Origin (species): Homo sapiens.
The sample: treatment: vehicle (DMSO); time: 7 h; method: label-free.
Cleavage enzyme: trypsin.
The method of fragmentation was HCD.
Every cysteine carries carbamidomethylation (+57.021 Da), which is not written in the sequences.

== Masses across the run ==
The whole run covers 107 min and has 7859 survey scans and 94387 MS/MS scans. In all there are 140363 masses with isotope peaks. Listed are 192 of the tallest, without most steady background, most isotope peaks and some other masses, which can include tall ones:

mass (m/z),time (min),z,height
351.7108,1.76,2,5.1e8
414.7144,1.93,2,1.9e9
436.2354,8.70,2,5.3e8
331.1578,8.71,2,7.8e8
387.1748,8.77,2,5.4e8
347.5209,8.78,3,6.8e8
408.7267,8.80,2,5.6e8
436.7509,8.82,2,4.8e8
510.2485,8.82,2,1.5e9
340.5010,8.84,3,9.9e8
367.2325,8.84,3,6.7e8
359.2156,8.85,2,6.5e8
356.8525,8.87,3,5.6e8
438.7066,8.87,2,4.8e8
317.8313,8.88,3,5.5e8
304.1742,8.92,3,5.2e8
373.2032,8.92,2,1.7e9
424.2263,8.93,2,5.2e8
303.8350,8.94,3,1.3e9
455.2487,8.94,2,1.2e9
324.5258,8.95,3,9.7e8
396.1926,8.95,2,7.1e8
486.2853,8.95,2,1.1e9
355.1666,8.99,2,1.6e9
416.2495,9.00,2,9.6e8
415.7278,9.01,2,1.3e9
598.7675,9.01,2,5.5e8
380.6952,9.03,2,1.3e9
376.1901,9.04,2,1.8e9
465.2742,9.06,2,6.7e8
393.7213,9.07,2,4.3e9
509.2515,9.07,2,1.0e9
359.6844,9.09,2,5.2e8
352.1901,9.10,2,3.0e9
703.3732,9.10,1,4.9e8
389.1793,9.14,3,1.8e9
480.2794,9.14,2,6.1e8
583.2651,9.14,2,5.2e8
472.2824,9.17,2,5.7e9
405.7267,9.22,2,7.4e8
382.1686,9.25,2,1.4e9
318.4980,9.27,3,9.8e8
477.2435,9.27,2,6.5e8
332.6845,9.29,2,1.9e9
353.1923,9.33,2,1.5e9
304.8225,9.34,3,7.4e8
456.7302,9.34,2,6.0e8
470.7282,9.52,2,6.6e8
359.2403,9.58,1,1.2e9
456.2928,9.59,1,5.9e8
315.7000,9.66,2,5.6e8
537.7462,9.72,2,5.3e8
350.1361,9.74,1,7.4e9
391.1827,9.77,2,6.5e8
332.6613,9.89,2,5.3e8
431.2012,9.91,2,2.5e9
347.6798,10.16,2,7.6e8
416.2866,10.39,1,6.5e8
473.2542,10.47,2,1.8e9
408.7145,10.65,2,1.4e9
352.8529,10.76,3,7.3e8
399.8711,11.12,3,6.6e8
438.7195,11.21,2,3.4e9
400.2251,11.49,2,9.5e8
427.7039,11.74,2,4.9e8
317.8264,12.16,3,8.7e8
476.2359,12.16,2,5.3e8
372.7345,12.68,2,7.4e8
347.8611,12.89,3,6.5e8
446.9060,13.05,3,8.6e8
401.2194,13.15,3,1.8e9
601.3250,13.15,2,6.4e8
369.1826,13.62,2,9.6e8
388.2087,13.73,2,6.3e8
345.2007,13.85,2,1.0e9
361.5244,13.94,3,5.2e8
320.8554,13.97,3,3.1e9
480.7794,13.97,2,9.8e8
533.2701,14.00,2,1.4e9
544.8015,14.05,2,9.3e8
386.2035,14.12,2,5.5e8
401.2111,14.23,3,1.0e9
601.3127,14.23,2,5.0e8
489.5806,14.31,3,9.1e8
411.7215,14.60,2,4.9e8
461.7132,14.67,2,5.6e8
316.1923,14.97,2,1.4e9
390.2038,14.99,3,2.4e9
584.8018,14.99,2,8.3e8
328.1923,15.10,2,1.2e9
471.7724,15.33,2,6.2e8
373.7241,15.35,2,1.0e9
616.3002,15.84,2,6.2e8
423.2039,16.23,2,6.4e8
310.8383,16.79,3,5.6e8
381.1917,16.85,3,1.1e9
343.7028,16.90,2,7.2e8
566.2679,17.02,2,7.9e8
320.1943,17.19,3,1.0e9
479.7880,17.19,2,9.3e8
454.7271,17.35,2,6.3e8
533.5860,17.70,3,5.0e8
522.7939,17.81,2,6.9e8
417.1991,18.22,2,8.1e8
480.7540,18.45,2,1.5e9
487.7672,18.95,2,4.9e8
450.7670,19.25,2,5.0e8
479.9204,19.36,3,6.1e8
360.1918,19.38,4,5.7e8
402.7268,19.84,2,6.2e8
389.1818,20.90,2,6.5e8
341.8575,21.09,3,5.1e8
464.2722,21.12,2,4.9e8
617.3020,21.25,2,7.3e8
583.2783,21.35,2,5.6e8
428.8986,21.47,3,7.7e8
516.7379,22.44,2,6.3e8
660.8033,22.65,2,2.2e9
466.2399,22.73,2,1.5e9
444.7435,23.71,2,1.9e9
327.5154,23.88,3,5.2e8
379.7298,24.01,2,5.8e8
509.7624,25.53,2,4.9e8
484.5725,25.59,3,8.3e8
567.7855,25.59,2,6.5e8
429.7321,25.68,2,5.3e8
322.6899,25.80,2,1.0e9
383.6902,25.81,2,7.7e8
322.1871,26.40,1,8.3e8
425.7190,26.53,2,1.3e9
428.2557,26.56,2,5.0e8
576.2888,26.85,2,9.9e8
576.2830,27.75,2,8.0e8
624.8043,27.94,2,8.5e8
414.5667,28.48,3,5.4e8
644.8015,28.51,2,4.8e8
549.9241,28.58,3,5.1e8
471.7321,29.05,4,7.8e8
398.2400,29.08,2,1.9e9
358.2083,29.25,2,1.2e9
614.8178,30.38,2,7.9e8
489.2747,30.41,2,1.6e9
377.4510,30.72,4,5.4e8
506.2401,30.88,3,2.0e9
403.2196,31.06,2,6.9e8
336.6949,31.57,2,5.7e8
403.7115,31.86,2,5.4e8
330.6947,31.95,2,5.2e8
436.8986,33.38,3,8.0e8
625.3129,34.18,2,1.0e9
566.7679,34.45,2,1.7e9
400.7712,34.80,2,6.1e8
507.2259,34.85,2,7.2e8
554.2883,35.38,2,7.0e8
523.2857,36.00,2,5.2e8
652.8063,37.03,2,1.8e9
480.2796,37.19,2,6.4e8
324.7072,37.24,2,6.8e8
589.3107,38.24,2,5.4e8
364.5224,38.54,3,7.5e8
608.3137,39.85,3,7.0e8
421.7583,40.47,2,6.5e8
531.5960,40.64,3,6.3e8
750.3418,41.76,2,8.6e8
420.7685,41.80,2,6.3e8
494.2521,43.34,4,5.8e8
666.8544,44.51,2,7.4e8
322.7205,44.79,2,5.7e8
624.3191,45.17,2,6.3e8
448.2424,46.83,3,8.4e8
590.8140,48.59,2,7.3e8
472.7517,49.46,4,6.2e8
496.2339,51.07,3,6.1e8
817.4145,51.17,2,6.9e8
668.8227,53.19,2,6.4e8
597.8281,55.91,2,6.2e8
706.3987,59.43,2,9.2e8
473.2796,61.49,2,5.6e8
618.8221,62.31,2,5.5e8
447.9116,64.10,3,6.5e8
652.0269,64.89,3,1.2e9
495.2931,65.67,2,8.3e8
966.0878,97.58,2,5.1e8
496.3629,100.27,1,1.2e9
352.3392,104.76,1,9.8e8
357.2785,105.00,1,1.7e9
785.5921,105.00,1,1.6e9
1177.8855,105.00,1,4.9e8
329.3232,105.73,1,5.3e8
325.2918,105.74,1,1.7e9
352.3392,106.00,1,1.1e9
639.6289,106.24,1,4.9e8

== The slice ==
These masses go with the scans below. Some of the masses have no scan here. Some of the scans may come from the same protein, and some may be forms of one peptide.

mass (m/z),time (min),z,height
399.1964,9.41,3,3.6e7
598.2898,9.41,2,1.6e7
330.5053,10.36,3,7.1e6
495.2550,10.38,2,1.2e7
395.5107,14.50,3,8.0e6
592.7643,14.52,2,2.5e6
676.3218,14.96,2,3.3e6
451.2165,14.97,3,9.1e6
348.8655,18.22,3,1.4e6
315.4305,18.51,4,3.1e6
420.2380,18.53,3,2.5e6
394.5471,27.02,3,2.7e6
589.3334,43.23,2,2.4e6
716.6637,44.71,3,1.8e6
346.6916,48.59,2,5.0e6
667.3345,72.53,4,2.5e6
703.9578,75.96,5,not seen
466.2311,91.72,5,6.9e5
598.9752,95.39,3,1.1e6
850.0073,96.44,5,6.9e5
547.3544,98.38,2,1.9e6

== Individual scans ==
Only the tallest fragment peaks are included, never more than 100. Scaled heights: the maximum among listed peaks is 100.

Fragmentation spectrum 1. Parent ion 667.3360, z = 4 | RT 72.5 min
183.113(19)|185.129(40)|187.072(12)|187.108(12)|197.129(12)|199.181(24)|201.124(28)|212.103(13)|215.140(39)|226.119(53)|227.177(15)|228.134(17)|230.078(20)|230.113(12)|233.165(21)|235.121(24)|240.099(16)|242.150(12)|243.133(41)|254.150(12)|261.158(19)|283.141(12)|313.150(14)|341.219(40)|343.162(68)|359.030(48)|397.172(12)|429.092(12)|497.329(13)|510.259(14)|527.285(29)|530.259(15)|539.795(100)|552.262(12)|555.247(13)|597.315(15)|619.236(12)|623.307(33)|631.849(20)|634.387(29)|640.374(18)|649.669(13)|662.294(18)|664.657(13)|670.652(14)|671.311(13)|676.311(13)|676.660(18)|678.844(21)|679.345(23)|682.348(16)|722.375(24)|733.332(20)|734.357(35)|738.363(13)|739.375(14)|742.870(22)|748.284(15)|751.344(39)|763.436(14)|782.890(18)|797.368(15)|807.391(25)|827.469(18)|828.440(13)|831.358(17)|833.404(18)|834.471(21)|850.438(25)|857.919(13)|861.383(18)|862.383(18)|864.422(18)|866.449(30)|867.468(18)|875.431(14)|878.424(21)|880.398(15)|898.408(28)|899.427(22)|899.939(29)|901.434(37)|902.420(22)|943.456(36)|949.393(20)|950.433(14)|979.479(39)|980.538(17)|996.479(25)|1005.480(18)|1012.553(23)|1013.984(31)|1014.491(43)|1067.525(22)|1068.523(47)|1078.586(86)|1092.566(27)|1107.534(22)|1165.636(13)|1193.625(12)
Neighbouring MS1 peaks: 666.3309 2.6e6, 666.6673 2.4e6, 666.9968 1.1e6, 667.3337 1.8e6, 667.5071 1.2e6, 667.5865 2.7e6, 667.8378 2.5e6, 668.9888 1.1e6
Putative IDs:
* ALLNDIPQSTEQYDPFAEHRPPK (almost certain, 99%)
Protein: Splicing factor 3B subunit 1 (SF3B1, O75533)
Assignments:
185.129: b2
313.150: int. PQS
341.219: y3
343.162: int. LND
497.329: y4
510.259: b5-NH3
527.285: b5
539.795: y9²⁺
597.315: y10²⁺
634.387: y5
640.374: b6
678.844: y11²⁺
679.345: y11²⁺ isotope
734.357: y12-NH3²⁺
742.870: y12²⁺
763.436: y6
807.391: y13²⁺
834.471: y7
857.919: y14²⁺
901.434: y15²⁺
1005.480: y17-NH3²⁺
1013.984: y17²⁺
1014.491: y17²⁺ isotope
1078.586: y9
1193.625: y10

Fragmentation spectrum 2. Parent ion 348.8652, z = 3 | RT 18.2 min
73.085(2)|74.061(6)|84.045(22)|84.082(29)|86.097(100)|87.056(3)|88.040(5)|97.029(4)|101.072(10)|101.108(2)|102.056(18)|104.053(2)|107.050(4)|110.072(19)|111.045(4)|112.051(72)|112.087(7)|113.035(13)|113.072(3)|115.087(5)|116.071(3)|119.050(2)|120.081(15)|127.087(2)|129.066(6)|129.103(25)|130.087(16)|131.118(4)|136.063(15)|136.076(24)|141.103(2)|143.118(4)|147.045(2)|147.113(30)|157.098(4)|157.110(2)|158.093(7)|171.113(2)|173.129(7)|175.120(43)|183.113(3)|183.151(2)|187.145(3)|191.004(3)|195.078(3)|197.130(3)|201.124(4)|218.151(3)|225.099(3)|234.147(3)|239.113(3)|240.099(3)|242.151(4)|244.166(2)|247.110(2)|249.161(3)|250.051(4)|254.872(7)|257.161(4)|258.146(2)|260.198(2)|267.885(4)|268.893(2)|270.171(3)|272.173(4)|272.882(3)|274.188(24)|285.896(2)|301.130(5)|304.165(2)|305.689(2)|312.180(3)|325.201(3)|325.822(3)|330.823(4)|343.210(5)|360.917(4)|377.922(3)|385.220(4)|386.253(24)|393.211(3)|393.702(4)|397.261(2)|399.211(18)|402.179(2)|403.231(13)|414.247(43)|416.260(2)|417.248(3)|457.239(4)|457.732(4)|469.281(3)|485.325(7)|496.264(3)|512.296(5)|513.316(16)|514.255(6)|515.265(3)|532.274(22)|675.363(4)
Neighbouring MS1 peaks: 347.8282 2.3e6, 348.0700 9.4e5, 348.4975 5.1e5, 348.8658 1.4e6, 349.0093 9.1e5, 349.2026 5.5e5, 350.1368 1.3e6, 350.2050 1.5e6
Putative IDs:
* RVSAVEEVR (almost certain, 99%)
Protein: ADP-ribosylation factor-binding protein GGA2 (GGA2, Q9UJY4)
Assignments:
84.045: Imm-E-H2O
102.056: Imm-E
112.087: Imm-R-NH3
157.110: y1-H2O
158.093: y1-NH3
175.120: y1
257.161: b5²⁺
258.146: int. VSA
274.188: y2
325.201: b3-H2O
343.210: b3
385.220: y3-H2O
386.253: a4
403.231: y3
414.247: b4
485.325: a5
513.316: b5
532.274: y4

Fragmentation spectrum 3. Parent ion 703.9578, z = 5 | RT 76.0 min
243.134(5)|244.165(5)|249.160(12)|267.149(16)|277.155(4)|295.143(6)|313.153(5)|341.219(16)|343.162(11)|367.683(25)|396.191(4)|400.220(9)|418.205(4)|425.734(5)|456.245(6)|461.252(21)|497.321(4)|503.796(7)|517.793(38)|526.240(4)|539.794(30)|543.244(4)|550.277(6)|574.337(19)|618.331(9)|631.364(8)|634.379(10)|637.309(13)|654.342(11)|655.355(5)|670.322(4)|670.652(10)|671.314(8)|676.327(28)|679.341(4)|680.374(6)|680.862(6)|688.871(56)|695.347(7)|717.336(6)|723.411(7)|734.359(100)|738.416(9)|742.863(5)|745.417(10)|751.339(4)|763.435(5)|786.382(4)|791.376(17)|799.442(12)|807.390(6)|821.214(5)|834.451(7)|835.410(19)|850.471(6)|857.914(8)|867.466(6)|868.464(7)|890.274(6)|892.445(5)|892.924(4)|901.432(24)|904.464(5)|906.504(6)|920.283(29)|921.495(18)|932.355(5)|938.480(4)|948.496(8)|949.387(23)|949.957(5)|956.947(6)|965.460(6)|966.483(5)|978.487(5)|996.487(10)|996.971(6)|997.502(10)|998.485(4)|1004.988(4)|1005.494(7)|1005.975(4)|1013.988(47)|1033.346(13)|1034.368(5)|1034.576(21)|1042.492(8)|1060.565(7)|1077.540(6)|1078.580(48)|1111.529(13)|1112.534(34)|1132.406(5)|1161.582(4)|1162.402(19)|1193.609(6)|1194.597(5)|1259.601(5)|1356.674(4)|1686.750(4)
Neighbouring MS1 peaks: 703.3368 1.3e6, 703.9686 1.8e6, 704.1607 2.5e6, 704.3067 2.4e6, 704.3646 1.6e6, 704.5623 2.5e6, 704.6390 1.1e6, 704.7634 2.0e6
Against scan 1, this peptide measures about 849.44 Da heavier. Recurring here: that scan's y9, y9²⁺, y10, y12²⁺, y13²⁺, y14²⁺, y15²⁺ and y17²⁺. Shifted by that mass: that scan's b2 to 1034.576 (b10 here).
Putative IDs:
* KPGYHAPVALLNDIPQSTEQYDPFAEHRPPK (almost certain, 99%)
Protein: Splicing factor 3B subunit 1 (SF3B1, O75533)
Assignments:
244.165: y2
249.160: y4²⁺
295.143: int. PQS-H2O
313.153: int. PQS
341.219: y3
343.162: int. LND
367.683: b7-NH3²⁺
425.734: b8²⁺
456.245: int. LLND
461.252: b9²⁺
497.321: y4
517.793: b10²⁺
526.240: int. PGYHA
539.794: y9²⁺
543.244: int. PQSTE
574.337: b11²⁺
631.364: b12²⁺
634.379: y5
637.309: b6-NH3
654.342: b6
670.322: y11-NH3²⁺
676.327: y17³⁺
688.871: b13²⁺
734.359: b7-NH3
742.863: y12²⁺
745.417: b14²⁺
807.390: y13²⁺
834.451: y7
857.914: y14²⁺
892.924: y15-NH3²⁺
901.432: y15²⁺
904.464: b9-NH3
921.495: b9
956.947: y16-NH3²⁺
965.460: y16²⁺
1004.988: y17-H2O²⁺
1005.494: y17-H2O²⁺ isotope
1013.988: y17²⁺
1034.576: b10
1060.565: y9-H2O
1078.580: y9
1193.609: y10
1356.674: y11

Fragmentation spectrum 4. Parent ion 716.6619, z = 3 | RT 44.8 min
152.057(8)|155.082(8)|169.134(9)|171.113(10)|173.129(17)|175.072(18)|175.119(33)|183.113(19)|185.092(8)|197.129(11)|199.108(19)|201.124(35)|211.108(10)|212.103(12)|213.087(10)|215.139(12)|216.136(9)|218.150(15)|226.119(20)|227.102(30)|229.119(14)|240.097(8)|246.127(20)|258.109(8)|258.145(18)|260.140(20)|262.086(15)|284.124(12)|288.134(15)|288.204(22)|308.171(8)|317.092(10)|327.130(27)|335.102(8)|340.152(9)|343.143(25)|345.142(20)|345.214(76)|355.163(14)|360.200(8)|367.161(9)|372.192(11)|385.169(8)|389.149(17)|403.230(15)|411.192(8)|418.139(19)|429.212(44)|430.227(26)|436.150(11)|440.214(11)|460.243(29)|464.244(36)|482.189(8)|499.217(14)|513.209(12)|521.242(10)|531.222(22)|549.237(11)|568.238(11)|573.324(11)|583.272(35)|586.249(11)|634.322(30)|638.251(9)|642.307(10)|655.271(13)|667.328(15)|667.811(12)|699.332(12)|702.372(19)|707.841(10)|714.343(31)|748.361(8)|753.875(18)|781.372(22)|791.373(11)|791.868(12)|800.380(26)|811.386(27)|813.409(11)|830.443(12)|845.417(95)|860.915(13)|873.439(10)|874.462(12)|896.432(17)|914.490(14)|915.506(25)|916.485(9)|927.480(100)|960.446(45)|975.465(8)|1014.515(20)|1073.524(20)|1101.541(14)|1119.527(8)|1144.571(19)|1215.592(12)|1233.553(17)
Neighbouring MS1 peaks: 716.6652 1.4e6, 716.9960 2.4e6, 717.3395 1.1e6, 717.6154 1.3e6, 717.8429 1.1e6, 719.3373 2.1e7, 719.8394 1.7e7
Putative IDs:
* SSCTLPEGTNSSPQEIDPTK (almost certain, 99%)
Protein: Transmembrane 9 superfamily member 4 (TM9SF4, Q92544)
Assignments:
175.072: b2
284.124: int. PEG
317.092: b3-H2O
335.102: b3
345.214: y3
355.163: int. PQE
385.169: int. PEGT
418.139: b4-H2O
436.150: b4
460.243: y4
464.244: y8²⁺
499.217: int. PEGTN
521.242: a5
531.222: b5-H2O
549.237: b5
573.324: y5
583.272: int. PQEID
586.249: int. PEGTNS
702.372: y6
791.373: y15-H2O²⁺
791.868: y15-NH3²⁺
800.380: y15²⁺
813.409: y7-NH3
927.480: y8
1014.515: y9
1101.541: y10
1215.592: y11

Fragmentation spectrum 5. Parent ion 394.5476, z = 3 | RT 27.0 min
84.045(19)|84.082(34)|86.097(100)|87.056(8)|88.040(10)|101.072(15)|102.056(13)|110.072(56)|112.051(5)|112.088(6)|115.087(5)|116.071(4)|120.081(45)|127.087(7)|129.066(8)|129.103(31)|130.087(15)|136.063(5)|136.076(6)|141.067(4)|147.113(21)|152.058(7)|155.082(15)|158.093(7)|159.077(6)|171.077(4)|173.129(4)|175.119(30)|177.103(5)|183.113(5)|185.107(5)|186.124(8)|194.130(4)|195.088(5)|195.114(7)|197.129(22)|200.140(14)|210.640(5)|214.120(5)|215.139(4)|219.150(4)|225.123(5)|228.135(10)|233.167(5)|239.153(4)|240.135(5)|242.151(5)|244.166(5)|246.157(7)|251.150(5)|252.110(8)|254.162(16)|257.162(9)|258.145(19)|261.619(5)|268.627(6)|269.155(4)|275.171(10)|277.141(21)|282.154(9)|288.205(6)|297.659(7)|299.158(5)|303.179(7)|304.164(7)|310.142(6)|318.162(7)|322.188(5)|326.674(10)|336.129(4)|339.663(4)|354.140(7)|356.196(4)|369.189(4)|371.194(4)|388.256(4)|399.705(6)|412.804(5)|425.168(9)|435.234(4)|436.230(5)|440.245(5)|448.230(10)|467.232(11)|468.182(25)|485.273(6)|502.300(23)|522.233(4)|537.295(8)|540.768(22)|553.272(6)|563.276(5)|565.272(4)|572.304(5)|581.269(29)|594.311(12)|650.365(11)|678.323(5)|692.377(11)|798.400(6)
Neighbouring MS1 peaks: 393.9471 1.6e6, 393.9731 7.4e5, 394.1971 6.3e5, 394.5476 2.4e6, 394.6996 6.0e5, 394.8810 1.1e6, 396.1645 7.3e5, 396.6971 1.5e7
Putative IDs:
* SEHNLVNIQK (almost certain, 99%)
Protein: SAGA-associated factor 29 (SGF29, Q96ES7)
Assignments:
84.045: Imm-E-H2O
84.082: Imm-K-NH3
86.097: Imm-L/I
87.056: Imm-N
101.072: Imm-Q
102.056: Imm-E
110.072: Imm-H
129.103: y1-H2O
130.087: y1-NH3
147.113: y1
257.162: y2-H2O
258.145: y2-NH3
275.171: y2
336.129: b3-H2O
354.140: b3
388.256: y3
468.182: b4
485.273: y4-NH3
502.300: y4
553.272: a5
581.269: b5

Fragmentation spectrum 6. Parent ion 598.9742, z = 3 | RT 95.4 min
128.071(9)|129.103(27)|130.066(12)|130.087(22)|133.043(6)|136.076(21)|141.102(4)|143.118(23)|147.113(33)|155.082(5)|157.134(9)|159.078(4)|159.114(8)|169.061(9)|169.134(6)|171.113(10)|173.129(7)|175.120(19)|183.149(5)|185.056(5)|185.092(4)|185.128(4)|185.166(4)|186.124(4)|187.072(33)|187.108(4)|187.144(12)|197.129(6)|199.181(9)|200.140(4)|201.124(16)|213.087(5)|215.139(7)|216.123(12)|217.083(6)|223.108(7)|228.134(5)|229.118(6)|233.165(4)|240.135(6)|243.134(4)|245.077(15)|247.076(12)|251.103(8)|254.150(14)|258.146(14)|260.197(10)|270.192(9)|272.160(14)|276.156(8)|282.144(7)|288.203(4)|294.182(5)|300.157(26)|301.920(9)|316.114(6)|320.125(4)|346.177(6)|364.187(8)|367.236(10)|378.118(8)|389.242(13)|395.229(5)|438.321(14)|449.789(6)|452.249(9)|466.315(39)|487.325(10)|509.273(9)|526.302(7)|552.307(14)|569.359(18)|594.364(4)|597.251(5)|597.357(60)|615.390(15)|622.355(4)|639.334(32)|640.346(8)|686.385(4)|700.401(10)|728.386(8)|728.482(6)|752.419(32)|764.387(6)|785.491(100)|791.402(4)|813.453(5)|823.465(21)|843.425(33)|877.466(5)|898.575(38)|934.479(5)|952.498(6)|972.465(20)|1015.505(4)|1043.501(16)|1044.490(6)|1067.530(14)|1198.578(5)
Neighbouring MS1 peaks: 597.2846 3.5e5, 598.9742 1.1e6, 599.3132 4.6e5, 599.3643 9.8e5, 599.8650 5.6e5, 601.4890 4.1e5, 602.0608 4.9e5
Putative IDs:
* RLPVMMDEALSYLEK (almost certain, 99%)
Protein: Dolichyl-phosphate beta-glucosyltransferase (ALG5, Q9Y673)
Assignments:
129.103: y1-H2O
130.066: y2-NH3²⁺
130.087: y1-NH3
136.076: Imm-Y
147.113: y1
175.120: b3-H2O²⁺
254.150: int. ALS-H2O
258.146: y2-H2O
270.192: b2
272.160: int. ALS
276.156: y2
316.114: int. DEA
346.177: int. LSY-H2O
364.187: int. LSY
378.118: int. MMD
389.242: y3
438.321: a4
466.315: b4
552.307: y4
569.359: a5
597.357: b5
639.334: y5
700.401: a6
728.386: b6
752.419: y6
823.465: y7
843.425: b7
934.479: y8-H2O
952.498: y8
972.465: b8
1015.505: a9
1043.501: b9
1067.530: y9
1198.578: y10
Likely interfering peptide: EGLLGLQNLLK [z=2] - b2 187.072, y2 260.197, b3 300.157, y4 487.325, y7 785.491, y8 898.575

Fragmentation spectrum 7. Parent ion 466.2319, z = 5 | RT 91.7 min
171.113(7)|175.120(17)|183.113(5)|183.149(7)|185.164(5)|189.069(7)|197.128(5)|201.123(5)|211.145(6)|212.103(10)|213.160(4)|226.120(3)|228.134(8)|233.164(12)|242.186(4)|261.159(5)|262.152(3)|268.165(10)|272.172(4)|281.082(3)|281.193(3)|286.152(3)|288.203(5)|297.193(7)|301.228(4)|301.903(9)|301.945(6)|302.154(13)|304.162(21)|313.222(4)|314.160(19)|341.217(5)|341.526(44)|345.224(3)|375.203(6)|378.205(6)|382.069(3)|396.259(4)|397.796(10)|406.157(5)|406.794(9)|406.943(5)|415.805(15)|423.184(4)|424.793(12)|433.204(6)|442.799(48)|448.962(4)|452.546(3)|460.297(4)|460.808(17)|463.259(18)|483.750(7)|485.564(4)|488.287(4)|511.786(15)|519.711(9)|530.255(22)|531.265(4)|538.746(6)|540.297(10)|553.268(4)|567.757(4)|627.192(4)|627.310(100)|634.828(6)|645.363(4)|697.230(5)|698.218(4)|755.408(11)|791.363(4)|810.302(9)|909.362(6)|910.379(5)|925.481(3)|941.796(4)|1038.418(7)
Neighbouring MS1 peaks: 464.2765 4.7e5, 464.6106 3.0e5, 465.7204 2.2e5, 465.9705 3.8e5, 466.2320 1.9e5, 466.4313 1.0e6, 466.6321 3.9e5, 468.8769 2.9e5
Putative IDs: unidentified

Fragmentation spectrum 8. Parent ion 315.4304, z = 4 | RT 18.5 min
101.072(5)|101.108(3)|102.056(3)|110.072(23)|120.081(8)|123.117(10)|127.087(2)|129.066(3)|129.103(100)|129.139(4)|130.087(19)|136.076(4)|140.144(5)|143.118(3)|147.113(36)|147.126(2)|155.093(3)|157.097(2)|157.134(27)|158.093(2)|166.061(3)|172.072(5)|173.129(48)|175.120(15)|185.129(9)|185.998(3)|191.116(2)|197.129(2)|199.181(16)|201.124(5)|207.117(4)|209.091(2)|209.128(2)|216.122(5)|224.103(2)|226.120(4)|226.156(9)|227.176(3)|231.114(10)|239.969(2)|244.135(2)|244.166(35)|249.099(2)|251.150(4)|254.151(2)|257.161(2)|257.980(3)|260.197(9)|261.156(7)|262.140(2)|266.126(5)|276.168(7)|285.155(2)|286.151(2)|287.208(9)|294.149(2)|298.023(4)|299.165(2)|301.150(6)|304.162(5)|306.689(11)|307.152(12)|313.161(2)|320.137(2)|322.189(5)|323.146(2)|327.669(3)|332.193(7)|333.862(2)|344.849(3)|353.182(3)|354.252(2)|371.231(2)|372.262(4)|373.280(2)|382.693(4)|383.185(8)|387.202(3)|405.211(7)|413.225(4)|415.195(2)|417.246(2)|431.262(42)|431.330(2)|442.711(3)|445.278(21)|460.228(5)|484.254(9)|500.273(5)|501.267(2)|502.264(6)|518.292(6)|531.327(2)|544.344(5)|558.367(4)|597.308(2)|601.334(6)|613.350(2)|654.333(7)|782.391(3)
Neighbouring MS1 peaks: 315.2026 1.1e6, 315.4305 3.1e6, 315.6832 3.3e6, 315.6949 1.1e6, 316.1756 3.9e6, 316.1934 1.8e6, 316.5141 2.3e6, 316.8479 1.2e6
Putative IDs:
* LLIHQGPSHTR (almost certain, 99%)
Protein: Ankyrin repeat and SAM domain-containing protein 1A (ANKS1A, Q92625)
Assignments:
101.072: Imm-Q
110.072: Imm-H
158.093: y1-NH3
175.120: y1
199.181: a2
207.117: y3²⁺
227.176: b2
276.168: y2
299.165: y5²⁺
307.152: y8³⁺
327.669: y6²⁺
344.849: y9³⁺
382.693: y7-H2O²⁺
383.185: y7-NH3²⁺
413.225: y3
460.228: y8²⁺
597.308: y5
654.333: y6
782.391: y7

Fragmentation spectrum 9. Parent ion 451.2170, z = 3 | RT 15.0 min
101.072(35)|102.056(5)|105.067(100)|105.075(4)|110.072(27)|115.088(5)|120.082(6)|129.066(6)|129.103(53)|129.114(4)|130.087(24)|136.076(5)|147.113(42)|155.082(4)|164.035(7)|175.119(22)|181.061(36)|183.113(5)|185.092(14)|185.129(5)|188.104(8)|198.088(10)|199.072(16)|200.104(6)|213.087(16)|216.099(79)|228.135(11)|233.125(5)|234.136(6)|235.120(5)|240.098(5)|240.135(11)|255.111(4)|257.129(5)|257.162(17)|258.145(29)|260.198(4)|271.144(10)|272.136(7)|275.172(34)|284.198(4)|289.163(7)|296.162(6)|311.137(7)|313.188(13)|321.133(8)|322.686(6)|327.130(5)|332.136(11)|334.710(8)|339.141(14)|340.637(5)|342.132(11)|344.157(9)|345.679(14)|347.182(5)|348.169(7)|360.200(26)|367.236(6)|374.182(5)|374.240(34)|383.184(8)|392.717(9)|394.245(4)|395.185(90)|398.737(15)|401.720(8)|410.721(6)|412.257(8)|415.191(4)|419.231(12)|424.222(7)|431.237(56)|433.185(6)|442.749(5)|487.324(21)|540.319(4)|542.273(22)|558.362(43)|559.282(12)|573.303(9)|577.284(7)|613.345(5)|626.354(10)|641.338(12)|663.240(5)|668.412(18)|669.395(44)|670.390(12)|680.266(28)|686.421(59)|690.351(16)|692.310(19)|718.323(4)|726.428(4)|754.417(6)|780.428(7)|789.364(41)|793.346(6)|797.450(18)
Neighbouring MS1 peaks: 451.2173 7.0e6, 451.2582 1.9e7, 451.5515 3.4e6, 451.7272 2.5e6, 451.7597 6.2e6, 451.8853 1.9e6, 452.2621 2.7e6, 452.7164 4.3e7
Putative IDs:
* SNHPEDLQAANR (highly likely, 90%)
Protein: ADP-ribosylation factor-binding protein GGA2 (GGA2, Q9UJY4)
Assignments:
101.072: Imm-Q
102.056: Imm-E
110.072: Imm-H
129.114: Imm-R
175.119: y1
272.136: y2-NH3
289.163: y2
321.133: b3-H2O
339.141: b3
340.637: b6²⁺
360.200: y3
431.237: y4
542.273: y5-NH3
663.240: b6-NH3
680.266: b6
793.346: b7

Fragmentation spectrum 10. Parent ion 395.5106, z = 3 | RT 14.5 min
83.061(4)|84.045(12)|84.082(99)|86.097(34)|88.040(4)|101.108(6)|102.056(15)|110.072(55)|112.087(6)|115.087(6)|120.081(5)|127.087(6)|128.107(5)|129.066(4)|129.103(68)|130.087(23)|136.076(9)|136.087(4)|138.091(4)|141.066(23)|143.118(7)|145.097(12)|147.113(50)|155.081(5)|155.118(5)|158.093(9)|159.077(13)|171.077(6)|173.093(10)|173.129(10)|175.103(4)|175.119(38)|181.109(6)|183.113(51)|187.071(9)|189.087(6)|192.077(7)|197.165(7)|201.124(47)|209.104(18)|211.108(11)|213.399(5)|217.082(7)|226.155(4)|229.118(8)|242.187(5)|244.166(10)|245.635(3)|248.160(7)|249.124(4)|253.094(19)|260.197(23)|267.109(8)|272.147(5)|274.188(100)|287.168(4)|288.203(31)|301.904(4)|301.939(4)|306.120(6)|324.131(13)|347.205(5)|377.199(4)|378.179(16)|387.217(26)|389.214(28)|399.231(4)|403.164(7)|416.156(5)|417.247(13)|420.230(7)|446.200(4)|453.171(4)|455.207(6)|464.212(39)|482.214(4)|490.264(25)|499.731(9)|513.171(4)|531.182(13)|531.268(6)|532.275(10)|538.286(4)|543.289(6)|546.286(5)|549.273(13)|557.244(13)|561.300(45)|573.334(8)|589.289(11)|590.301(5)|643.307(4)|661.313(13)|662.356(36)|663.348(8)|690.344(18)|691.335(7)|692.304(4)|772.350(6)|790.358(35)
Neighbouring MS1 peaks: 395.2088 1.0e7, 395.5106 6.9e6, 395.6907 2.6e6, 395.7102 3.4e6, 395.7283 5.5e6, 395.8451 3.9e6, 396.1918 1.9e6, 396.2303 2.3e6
Putative IDs:
* ADAHEEDELR (almost certain, 99%)
Protein: Coiled-coil domain-containing protein 93 (CCDC93, Q567U6)
Assignments:
84.045: Imm-E-H2O
86.097: Imm-L/I
88.040: Imm-D
102.056: Imm-E
110.072: Imm-H
112.087: Imm-R-NH3
158.093: y1-NH3
159.077: a2
175.119: y1
187.071: b2
288.203: y2
324.131: int. DAH
399.231: y3-H2O
417.247: y3
453.171: int. DAHE
455.207: y7-H2O²⁺
464.212: y7²⁺
499.731: y8²⁺
532.275: y4
557.244: y9²⁺
643.307: y5-H2O
661.313: y5
772.350: y6-H2O
790.358: y6

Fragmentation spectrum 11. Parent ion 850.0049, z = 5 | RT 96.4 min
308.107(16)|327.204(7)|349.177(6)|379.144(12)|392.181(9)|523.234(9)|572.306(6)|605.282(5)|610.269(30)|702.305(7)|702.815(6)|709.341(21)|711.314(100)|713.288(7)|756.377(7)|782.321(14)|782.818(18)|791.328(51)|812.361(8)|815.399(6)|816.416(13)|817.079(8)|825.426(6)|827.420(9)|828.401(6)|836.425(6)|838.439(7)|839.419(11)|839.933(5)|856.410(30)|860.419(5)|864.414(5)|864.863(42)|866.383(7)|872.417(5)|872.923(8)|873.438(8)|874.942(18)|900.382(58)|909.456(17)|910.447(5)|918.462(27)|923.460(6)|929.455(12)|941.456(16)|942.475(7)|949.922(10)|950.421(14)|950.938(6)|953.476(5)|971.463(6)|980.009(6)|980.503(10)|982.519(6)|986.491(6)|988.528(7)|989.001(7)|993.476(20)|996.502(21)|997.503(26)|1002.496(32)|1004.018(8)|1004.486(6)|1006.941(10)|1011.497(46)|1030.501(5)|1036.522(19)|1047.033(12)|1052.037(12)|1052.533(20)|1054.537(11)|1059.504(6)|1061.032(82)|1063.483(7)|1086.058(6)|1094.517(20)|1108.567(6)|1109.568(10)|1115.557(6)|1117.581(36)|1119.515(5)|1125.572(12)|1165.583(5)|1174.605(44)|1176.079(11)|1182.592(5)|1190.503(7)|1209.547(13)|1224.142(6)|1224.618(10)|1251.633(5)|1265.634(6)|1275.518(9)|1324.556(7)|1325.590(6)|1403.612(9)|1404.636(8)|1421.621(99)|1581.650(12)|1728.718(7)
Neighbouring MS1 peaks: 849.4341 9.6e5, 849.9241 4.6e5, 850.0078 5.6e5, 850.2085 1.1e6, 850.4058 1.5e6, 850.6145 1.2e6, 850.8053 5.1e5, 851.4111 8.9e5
Putative IDs:
* IYDVQHANLAGTLSGHASWVLNVAFCPDDTHFVSSSSDK (almost certain, 99%)
Protein: Superkiller complex protein 8 (SKIC8, Q9GZS3)
Assignments:
308.107: int. FC
327.204: int. VLN
349.177: y3
379.144: int. AFC
392.181: b3
523.234: y5
605.282: y11²⁺
610.269: y6
702.305: y13-H2O²⁺
709.341: y7
711.314: y13²⁺
713.288: int. PDDTHF
756.377: b6
782.321: y14-H2O²⁺
782.818: y14-NH3²⁺
791.328: y14²⁺
816.416: b23³⁺
827.420: b7
839.419: b16²⁺
856.410: y8
864.863: y15²⁺
874.942: b17²⁺
900.382: y16²⁺
909.456: b18-H2O²⁺
918.462: b18²⁺
941.456: b8
942.475: b26³⁺
949.922: y17²⁺
950.421: y17²⁺ isotope
993.476: y9
1002.496: b19-H2O²⁺
1006.941: y18²⁺
1011.497: b19²⁺
1036.522: b9-H2O
1052.037: b20-H2O²⁺
1052.533: b20-NH3²⁺
1054.537: b9
1061.032: b20²⁺
1063.483: y19²⁺
1094.517: y10
1108.567: b21-H2O²⁺
1117.581: b21²⁺
1125.572: b10
1165.583: b11-NH3
1174.605: b22²⁺
1182.592: b11
1209.547: y11
1224.142: b23²⁺
1265.634: b12-H2O
1324.556: y12
1403.612: y13-H2O
1421.621: y13
1581.650: y14
1728.718: y15

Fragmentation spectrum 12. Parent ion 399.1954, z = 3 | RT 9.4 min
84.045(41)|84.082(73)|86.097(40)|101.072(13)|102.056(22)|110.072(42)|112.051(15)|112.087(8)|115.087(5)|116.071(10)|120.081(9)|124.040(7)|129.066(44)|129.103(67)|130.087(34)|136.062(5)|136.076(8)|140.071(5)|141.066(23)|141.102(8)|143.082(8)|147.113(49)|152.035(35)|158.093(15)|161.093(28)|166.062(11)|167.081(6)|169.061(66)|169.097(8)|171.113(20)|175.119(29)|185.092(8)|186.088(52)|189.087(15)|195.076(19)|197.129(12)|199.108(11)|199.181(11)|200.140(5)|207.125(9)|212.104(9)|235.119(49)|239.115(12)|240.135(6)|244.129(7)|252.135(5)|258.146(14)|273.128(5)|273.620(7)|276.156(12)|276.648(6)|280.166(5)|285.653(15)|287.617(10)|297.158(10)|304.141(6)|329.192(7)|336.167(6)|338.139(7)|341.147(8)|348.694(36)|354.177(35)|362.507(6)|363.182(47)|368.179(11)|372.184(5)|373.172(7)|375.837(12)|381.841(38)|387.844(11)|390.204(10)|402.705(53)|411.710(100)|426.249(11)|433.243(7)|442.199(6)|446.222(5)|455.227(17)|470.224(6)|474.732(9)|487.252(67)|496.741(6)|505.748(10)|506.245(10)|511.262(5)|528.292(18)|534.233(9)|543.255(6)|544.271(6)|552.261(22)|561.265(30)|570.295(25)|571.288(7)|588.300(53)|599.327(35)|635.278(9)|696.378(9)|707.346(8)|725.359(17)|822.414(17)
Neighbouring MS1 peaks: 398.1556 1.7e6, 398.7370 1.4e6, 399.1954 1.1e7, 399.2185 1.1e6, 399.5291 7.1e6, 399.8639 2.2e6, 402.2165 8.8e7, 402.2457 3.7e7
Putative IDs:
* GQTSPHTPNEK (almost certain, 99%)
Protein: Prolyl 3-hydroxylase 1 (P3H1, Q32P28)
Assignments:
84.045: Imm-E-H2O
84.082: Imm-K-NH3
101.072: Imm-Q
102.056: Imm-E
110.072: Imm-H
129.103: y1-H2O
130.087: y1-NH3
147.113: y1
158.093: a2
161.093: int. TS-CO
167.081: int. SP-H2O
169.061: b2-NH3
171.113: int. TP-CO
185.092: int. SP
186.088: b2
189.087: int. TS
199.108: int. TP
207.125: int. PH-CO
212.104: int. PN
235.119: int. PH
239.115: int. HT
244.129: y4²⁺
258.146: y2-H2O
276.156: y2
336.167: int. PHT
341.147: int. PNE
354.177: y6-H2O²⁺
363.182: y6²⁺
373.172: y3-NH3
402.705: y7-H2O²⁺
411.710: y7²⁺
446.222: y8-H2O²⁺
455.227: y8²⁺
470.224: y4-NH3
487.252: y4
496.741: y9-H2O²⁺
505.748: y9²⁺
561.265: y10-NH3²⁺
570.295: y5-H2O
588.300: y5
707.346: y6-H2O
725.359: y6
822.414: y7

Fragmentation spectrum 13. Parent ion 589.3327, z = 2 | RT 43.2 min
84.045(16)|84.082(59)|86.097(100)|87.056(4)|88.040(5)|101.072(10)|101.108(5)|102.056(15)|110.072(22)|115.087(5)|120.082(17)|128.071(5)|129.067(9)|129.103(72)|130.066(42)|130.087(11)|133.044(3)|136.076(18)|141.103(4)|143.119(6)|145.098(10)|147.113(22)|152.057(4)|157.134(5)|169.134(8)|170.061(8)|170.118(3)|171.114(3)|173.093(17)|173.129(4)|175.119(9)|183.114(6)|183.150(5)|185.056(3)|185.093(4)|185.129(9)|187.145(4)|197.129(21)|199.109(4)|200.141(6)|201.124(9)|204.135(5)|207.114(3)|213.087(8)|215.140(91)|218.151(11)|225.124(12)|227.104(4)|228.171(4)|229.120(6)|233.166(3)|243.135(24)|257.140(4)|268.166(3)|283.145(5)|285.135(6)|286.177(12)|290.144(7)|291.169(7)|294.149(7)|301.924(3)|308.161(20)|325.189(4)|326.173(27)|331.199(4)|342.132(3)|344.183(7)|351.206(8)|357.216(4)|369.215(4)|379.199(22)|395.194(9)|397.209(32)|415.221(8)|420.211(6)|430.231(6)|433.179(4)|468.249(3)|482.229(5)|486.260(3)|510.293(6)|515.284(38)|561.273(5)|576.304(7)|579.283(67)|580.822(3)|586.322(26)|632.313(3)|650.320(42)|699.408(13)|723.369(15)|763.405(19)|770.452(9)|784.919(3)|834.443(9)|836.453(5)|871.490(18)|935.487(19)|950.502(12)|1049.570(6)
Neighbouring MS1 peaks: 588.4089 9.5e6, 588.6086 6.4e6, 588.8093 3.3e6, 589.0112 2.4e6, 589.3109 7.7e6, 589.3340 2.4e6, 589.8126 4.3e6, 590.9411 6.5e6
Putative IDs:
* KVNIFGVESGK (almost certain, 98%)
Protein: Superkiller complex protein 8 (SKIC8, Q9GZS3)
Assignments:
84.045: Imm-E-H2O
84.082: Imm-K-NH3
86.097: Imm-L/I
87.056: Imm-N
101.108: a1
102.056: Imm-E
120.082: Imm-F
129.103: y1-H2O
130.087: y1-NH3
147.113: y1
204.135: y2
228.171: b2
291.169: y3
325.189: b3-NH3
420.211: y4
576.304: y6
580.822: precursor-NH3²⁺
723.369: y7
836.453: y8
950.502: y9
1049.570: y10

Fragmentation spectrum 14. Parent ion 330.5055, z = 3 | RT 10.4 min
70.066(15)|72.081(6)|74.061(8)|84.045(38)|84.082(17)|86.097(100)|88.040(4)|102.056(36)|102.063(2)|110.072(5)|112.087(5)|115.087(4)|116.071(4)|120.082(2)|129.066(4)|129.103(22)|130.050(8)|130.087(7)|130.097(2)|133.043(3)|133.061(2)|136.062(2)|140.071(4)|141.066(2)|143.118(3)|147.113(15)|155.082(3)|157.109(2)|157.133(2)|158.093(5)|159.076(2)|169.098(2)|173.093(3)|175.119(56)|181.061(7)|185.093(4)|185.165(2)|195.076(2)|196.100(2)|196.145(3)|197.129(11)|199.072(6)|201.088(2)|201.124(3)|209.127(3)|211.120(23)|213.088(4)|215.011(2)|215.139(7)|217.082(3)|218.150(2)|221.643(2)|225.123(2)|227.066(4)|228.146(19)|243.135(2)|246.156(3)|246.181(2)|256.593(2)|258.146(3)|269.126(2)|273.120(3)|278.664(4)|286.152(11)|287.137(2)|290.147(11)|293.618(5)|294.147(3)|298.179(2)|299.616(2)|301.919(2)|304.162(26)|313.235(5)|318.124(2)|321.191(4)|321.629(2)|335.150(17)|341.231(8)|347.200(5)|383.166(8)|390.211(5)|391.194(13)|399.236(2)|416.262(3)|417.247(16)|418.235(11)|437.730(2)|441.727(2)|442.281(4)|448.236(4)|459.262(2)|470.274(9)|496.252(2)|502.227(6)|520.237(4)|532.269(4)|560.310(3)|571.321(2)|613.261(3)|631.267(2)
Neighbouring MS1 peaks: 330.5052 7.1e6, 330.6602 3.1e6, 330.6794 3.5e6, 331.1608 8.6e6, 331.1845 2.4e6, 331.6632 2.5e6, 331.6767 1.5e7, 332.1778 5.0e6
Putative IDs:
* ARLEETDR (almost certain, 98%)
Protein: Glutamine--tRNA ligase (QARS1, P47897)
Assignments:
74.061: Imm-T
84.045: Imm-E-H2O
86.097: Imm-L/I
88.040: Imm-D
102.056: Imm-E
112.087: Imm-R-NH3
157.109: y1-H2O
158.093: y1-NH3
175.119: y1
196.100: y3²⁺
211.120: b2-NH3
228.146: b2
273.120: y2-NH3
290.147: y2
313.235: a3
341.231: b3
391.194: y3
399.236: int. RLE
442.281: a4
470.274: b4
502.227: y4-H2O
520.237: y4
631.267: y5-H2O

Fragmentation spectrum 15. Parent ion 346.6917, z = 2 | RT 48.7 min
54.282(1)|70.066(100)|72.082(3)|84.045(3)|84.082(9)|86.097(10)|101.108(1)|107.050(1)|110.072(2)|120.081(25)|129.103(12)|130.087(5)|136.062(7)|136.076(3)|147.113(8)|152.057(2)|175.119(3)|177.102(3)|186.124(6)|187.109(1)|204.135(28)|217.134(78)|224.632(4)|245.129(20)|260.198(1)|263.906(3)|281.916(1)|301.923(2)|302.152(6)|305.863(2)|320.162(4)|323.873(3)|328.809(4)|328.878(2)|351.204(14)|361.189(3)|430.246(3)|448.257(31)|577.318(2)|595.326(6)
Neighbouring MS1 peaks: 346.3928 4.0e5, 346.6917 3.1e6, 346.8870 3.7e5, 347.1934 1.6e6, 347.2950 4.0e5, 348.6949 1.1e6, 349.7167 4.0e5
Putative IDs: unidentified

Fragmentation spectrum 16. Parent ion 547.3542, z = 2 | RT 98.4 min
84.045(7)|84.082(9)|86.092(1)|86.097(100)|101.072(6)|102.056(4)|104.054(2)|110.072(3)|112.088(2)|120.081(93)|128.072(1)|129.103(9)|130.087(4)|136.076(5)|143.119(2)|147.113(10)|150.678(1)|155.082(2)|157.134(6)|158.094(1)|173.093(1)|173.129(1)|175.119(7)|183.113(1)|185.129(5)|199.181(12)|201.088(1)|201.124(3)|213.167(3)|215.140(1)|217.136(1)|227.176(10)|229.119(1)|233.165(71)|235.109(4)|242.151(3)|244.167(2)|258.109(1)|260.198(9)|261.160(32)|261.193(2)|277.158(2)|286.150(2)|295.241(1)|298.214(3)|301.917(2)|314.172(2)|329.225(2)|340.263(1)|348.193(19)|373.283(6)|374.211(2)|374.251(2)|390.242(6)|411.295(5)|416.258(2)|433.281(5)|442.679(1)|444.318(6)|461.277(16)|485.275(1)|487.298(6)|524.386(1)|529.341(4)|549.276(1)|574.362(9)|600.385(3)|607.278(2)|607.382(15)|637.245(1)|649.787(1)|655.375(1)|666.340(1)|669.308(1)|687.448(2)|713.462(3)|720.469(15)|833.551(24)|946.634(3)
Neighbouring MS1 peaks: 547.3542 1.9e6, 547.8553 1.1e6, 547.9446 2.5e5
Putative IDs:
* FLLLYALLK (almost certain, 99%)
Protein: Probable ATP-dependent RNA helicase DDX56 (DDX56, Q9NY93)
Assignments:
84.082: Imm-K-NH3
86.097: Imm-L/I
120.081: Imm-F
129.103: y1-H2O
130.087: y1-NH3
136.076: Imm-Y
147.113: y1
157.134: int. AL-CO
185.129: int. AL
199.181: int. LL-CO
227.176: int. LL
233.165: a2
235.109: int. YA
260.198: y2
261.160: b2
298.214: int. ALL
340.263: int. LLL
348.193: int. LYA
373.283: y3
374.251: b3
390.242: int. LLY
444.318: y4
461.277: int. LLYA
607.382: y5
720.469: y6
833.551: y7
946.634: y8

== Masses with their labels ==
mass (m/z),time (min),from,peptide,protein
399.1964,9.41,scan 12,GQTSPHTPNEK,P3H1
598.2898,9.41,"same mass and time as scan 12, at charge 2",GQTSPHTPNEK,P3H1
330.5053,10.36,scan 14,ARLEETDR,QARS1
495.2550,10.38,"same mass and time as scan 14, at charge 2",ARLEETDR,QARS1
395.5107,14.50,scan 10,ADAHEEDELR,CCDC93
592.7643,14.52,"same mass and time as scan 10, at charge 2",ADAHEEDELR,CCDC93
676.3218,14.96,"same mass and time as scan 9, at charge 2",SNHPEDLQAANR,GGA2
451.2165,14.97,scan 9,SNHPEDLQAANR,GGA2
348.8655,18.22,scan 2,RVSAVEEVR,GGA2
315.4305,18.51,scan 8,LLIHQGPSHTR,ANKS1A
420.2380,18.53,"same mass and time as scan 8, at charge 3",LLIHQGPSHTR,ANKS1A
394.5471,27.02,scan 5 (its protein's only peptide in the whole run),SEHNLVNIQK,SGF29 (rests on one peptide)
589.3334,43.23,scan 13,KVNIFGVESGK,SKIC8
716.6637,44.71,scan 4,SSCTLPEGTNSSPQEIDPTK,TM9SF4
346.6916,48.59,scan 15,unlabelled,-
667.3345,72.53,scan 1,ALLNDIPQSTEQYDPFAEHRPPK,SF3B1
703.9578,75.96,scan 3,KPGYHAPVALLNDIPQSTEQYDPFAEHRPPK,SF3B1
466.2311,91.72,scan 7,unlabelled,-
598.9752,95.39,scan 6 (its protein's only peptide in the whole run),RLPVMMDEALSYLEK,ALG5 (rests on one peptide)
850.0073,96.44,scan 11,IYDVQHANLAGTLSGHASWVLNVAFCPDDTHFVSSSSDK,SKIC8
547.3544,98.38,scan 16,FLLLYALLK,DDX56

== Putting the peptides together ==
- Scans 1 and 3: 2 peptides of Splicing factor 3B subunit 1 (SF3B1, O75533). These scans cover residues 81-111 of its 1304 residues.
- Scans 2 and 9: 2 peptides of ADP-ribosylation factor-binding protein GGA2 (GGA2, Q9UJY4). These scans cover residues 201-212 and 231-239 of its 613 residues.
- Scans 11 and 13: 2 peptides of Superkiller complex protein 8 (SKIC8, Q9GZS3). These scans cover residues 129-139 and 216-254 of its 305 residues.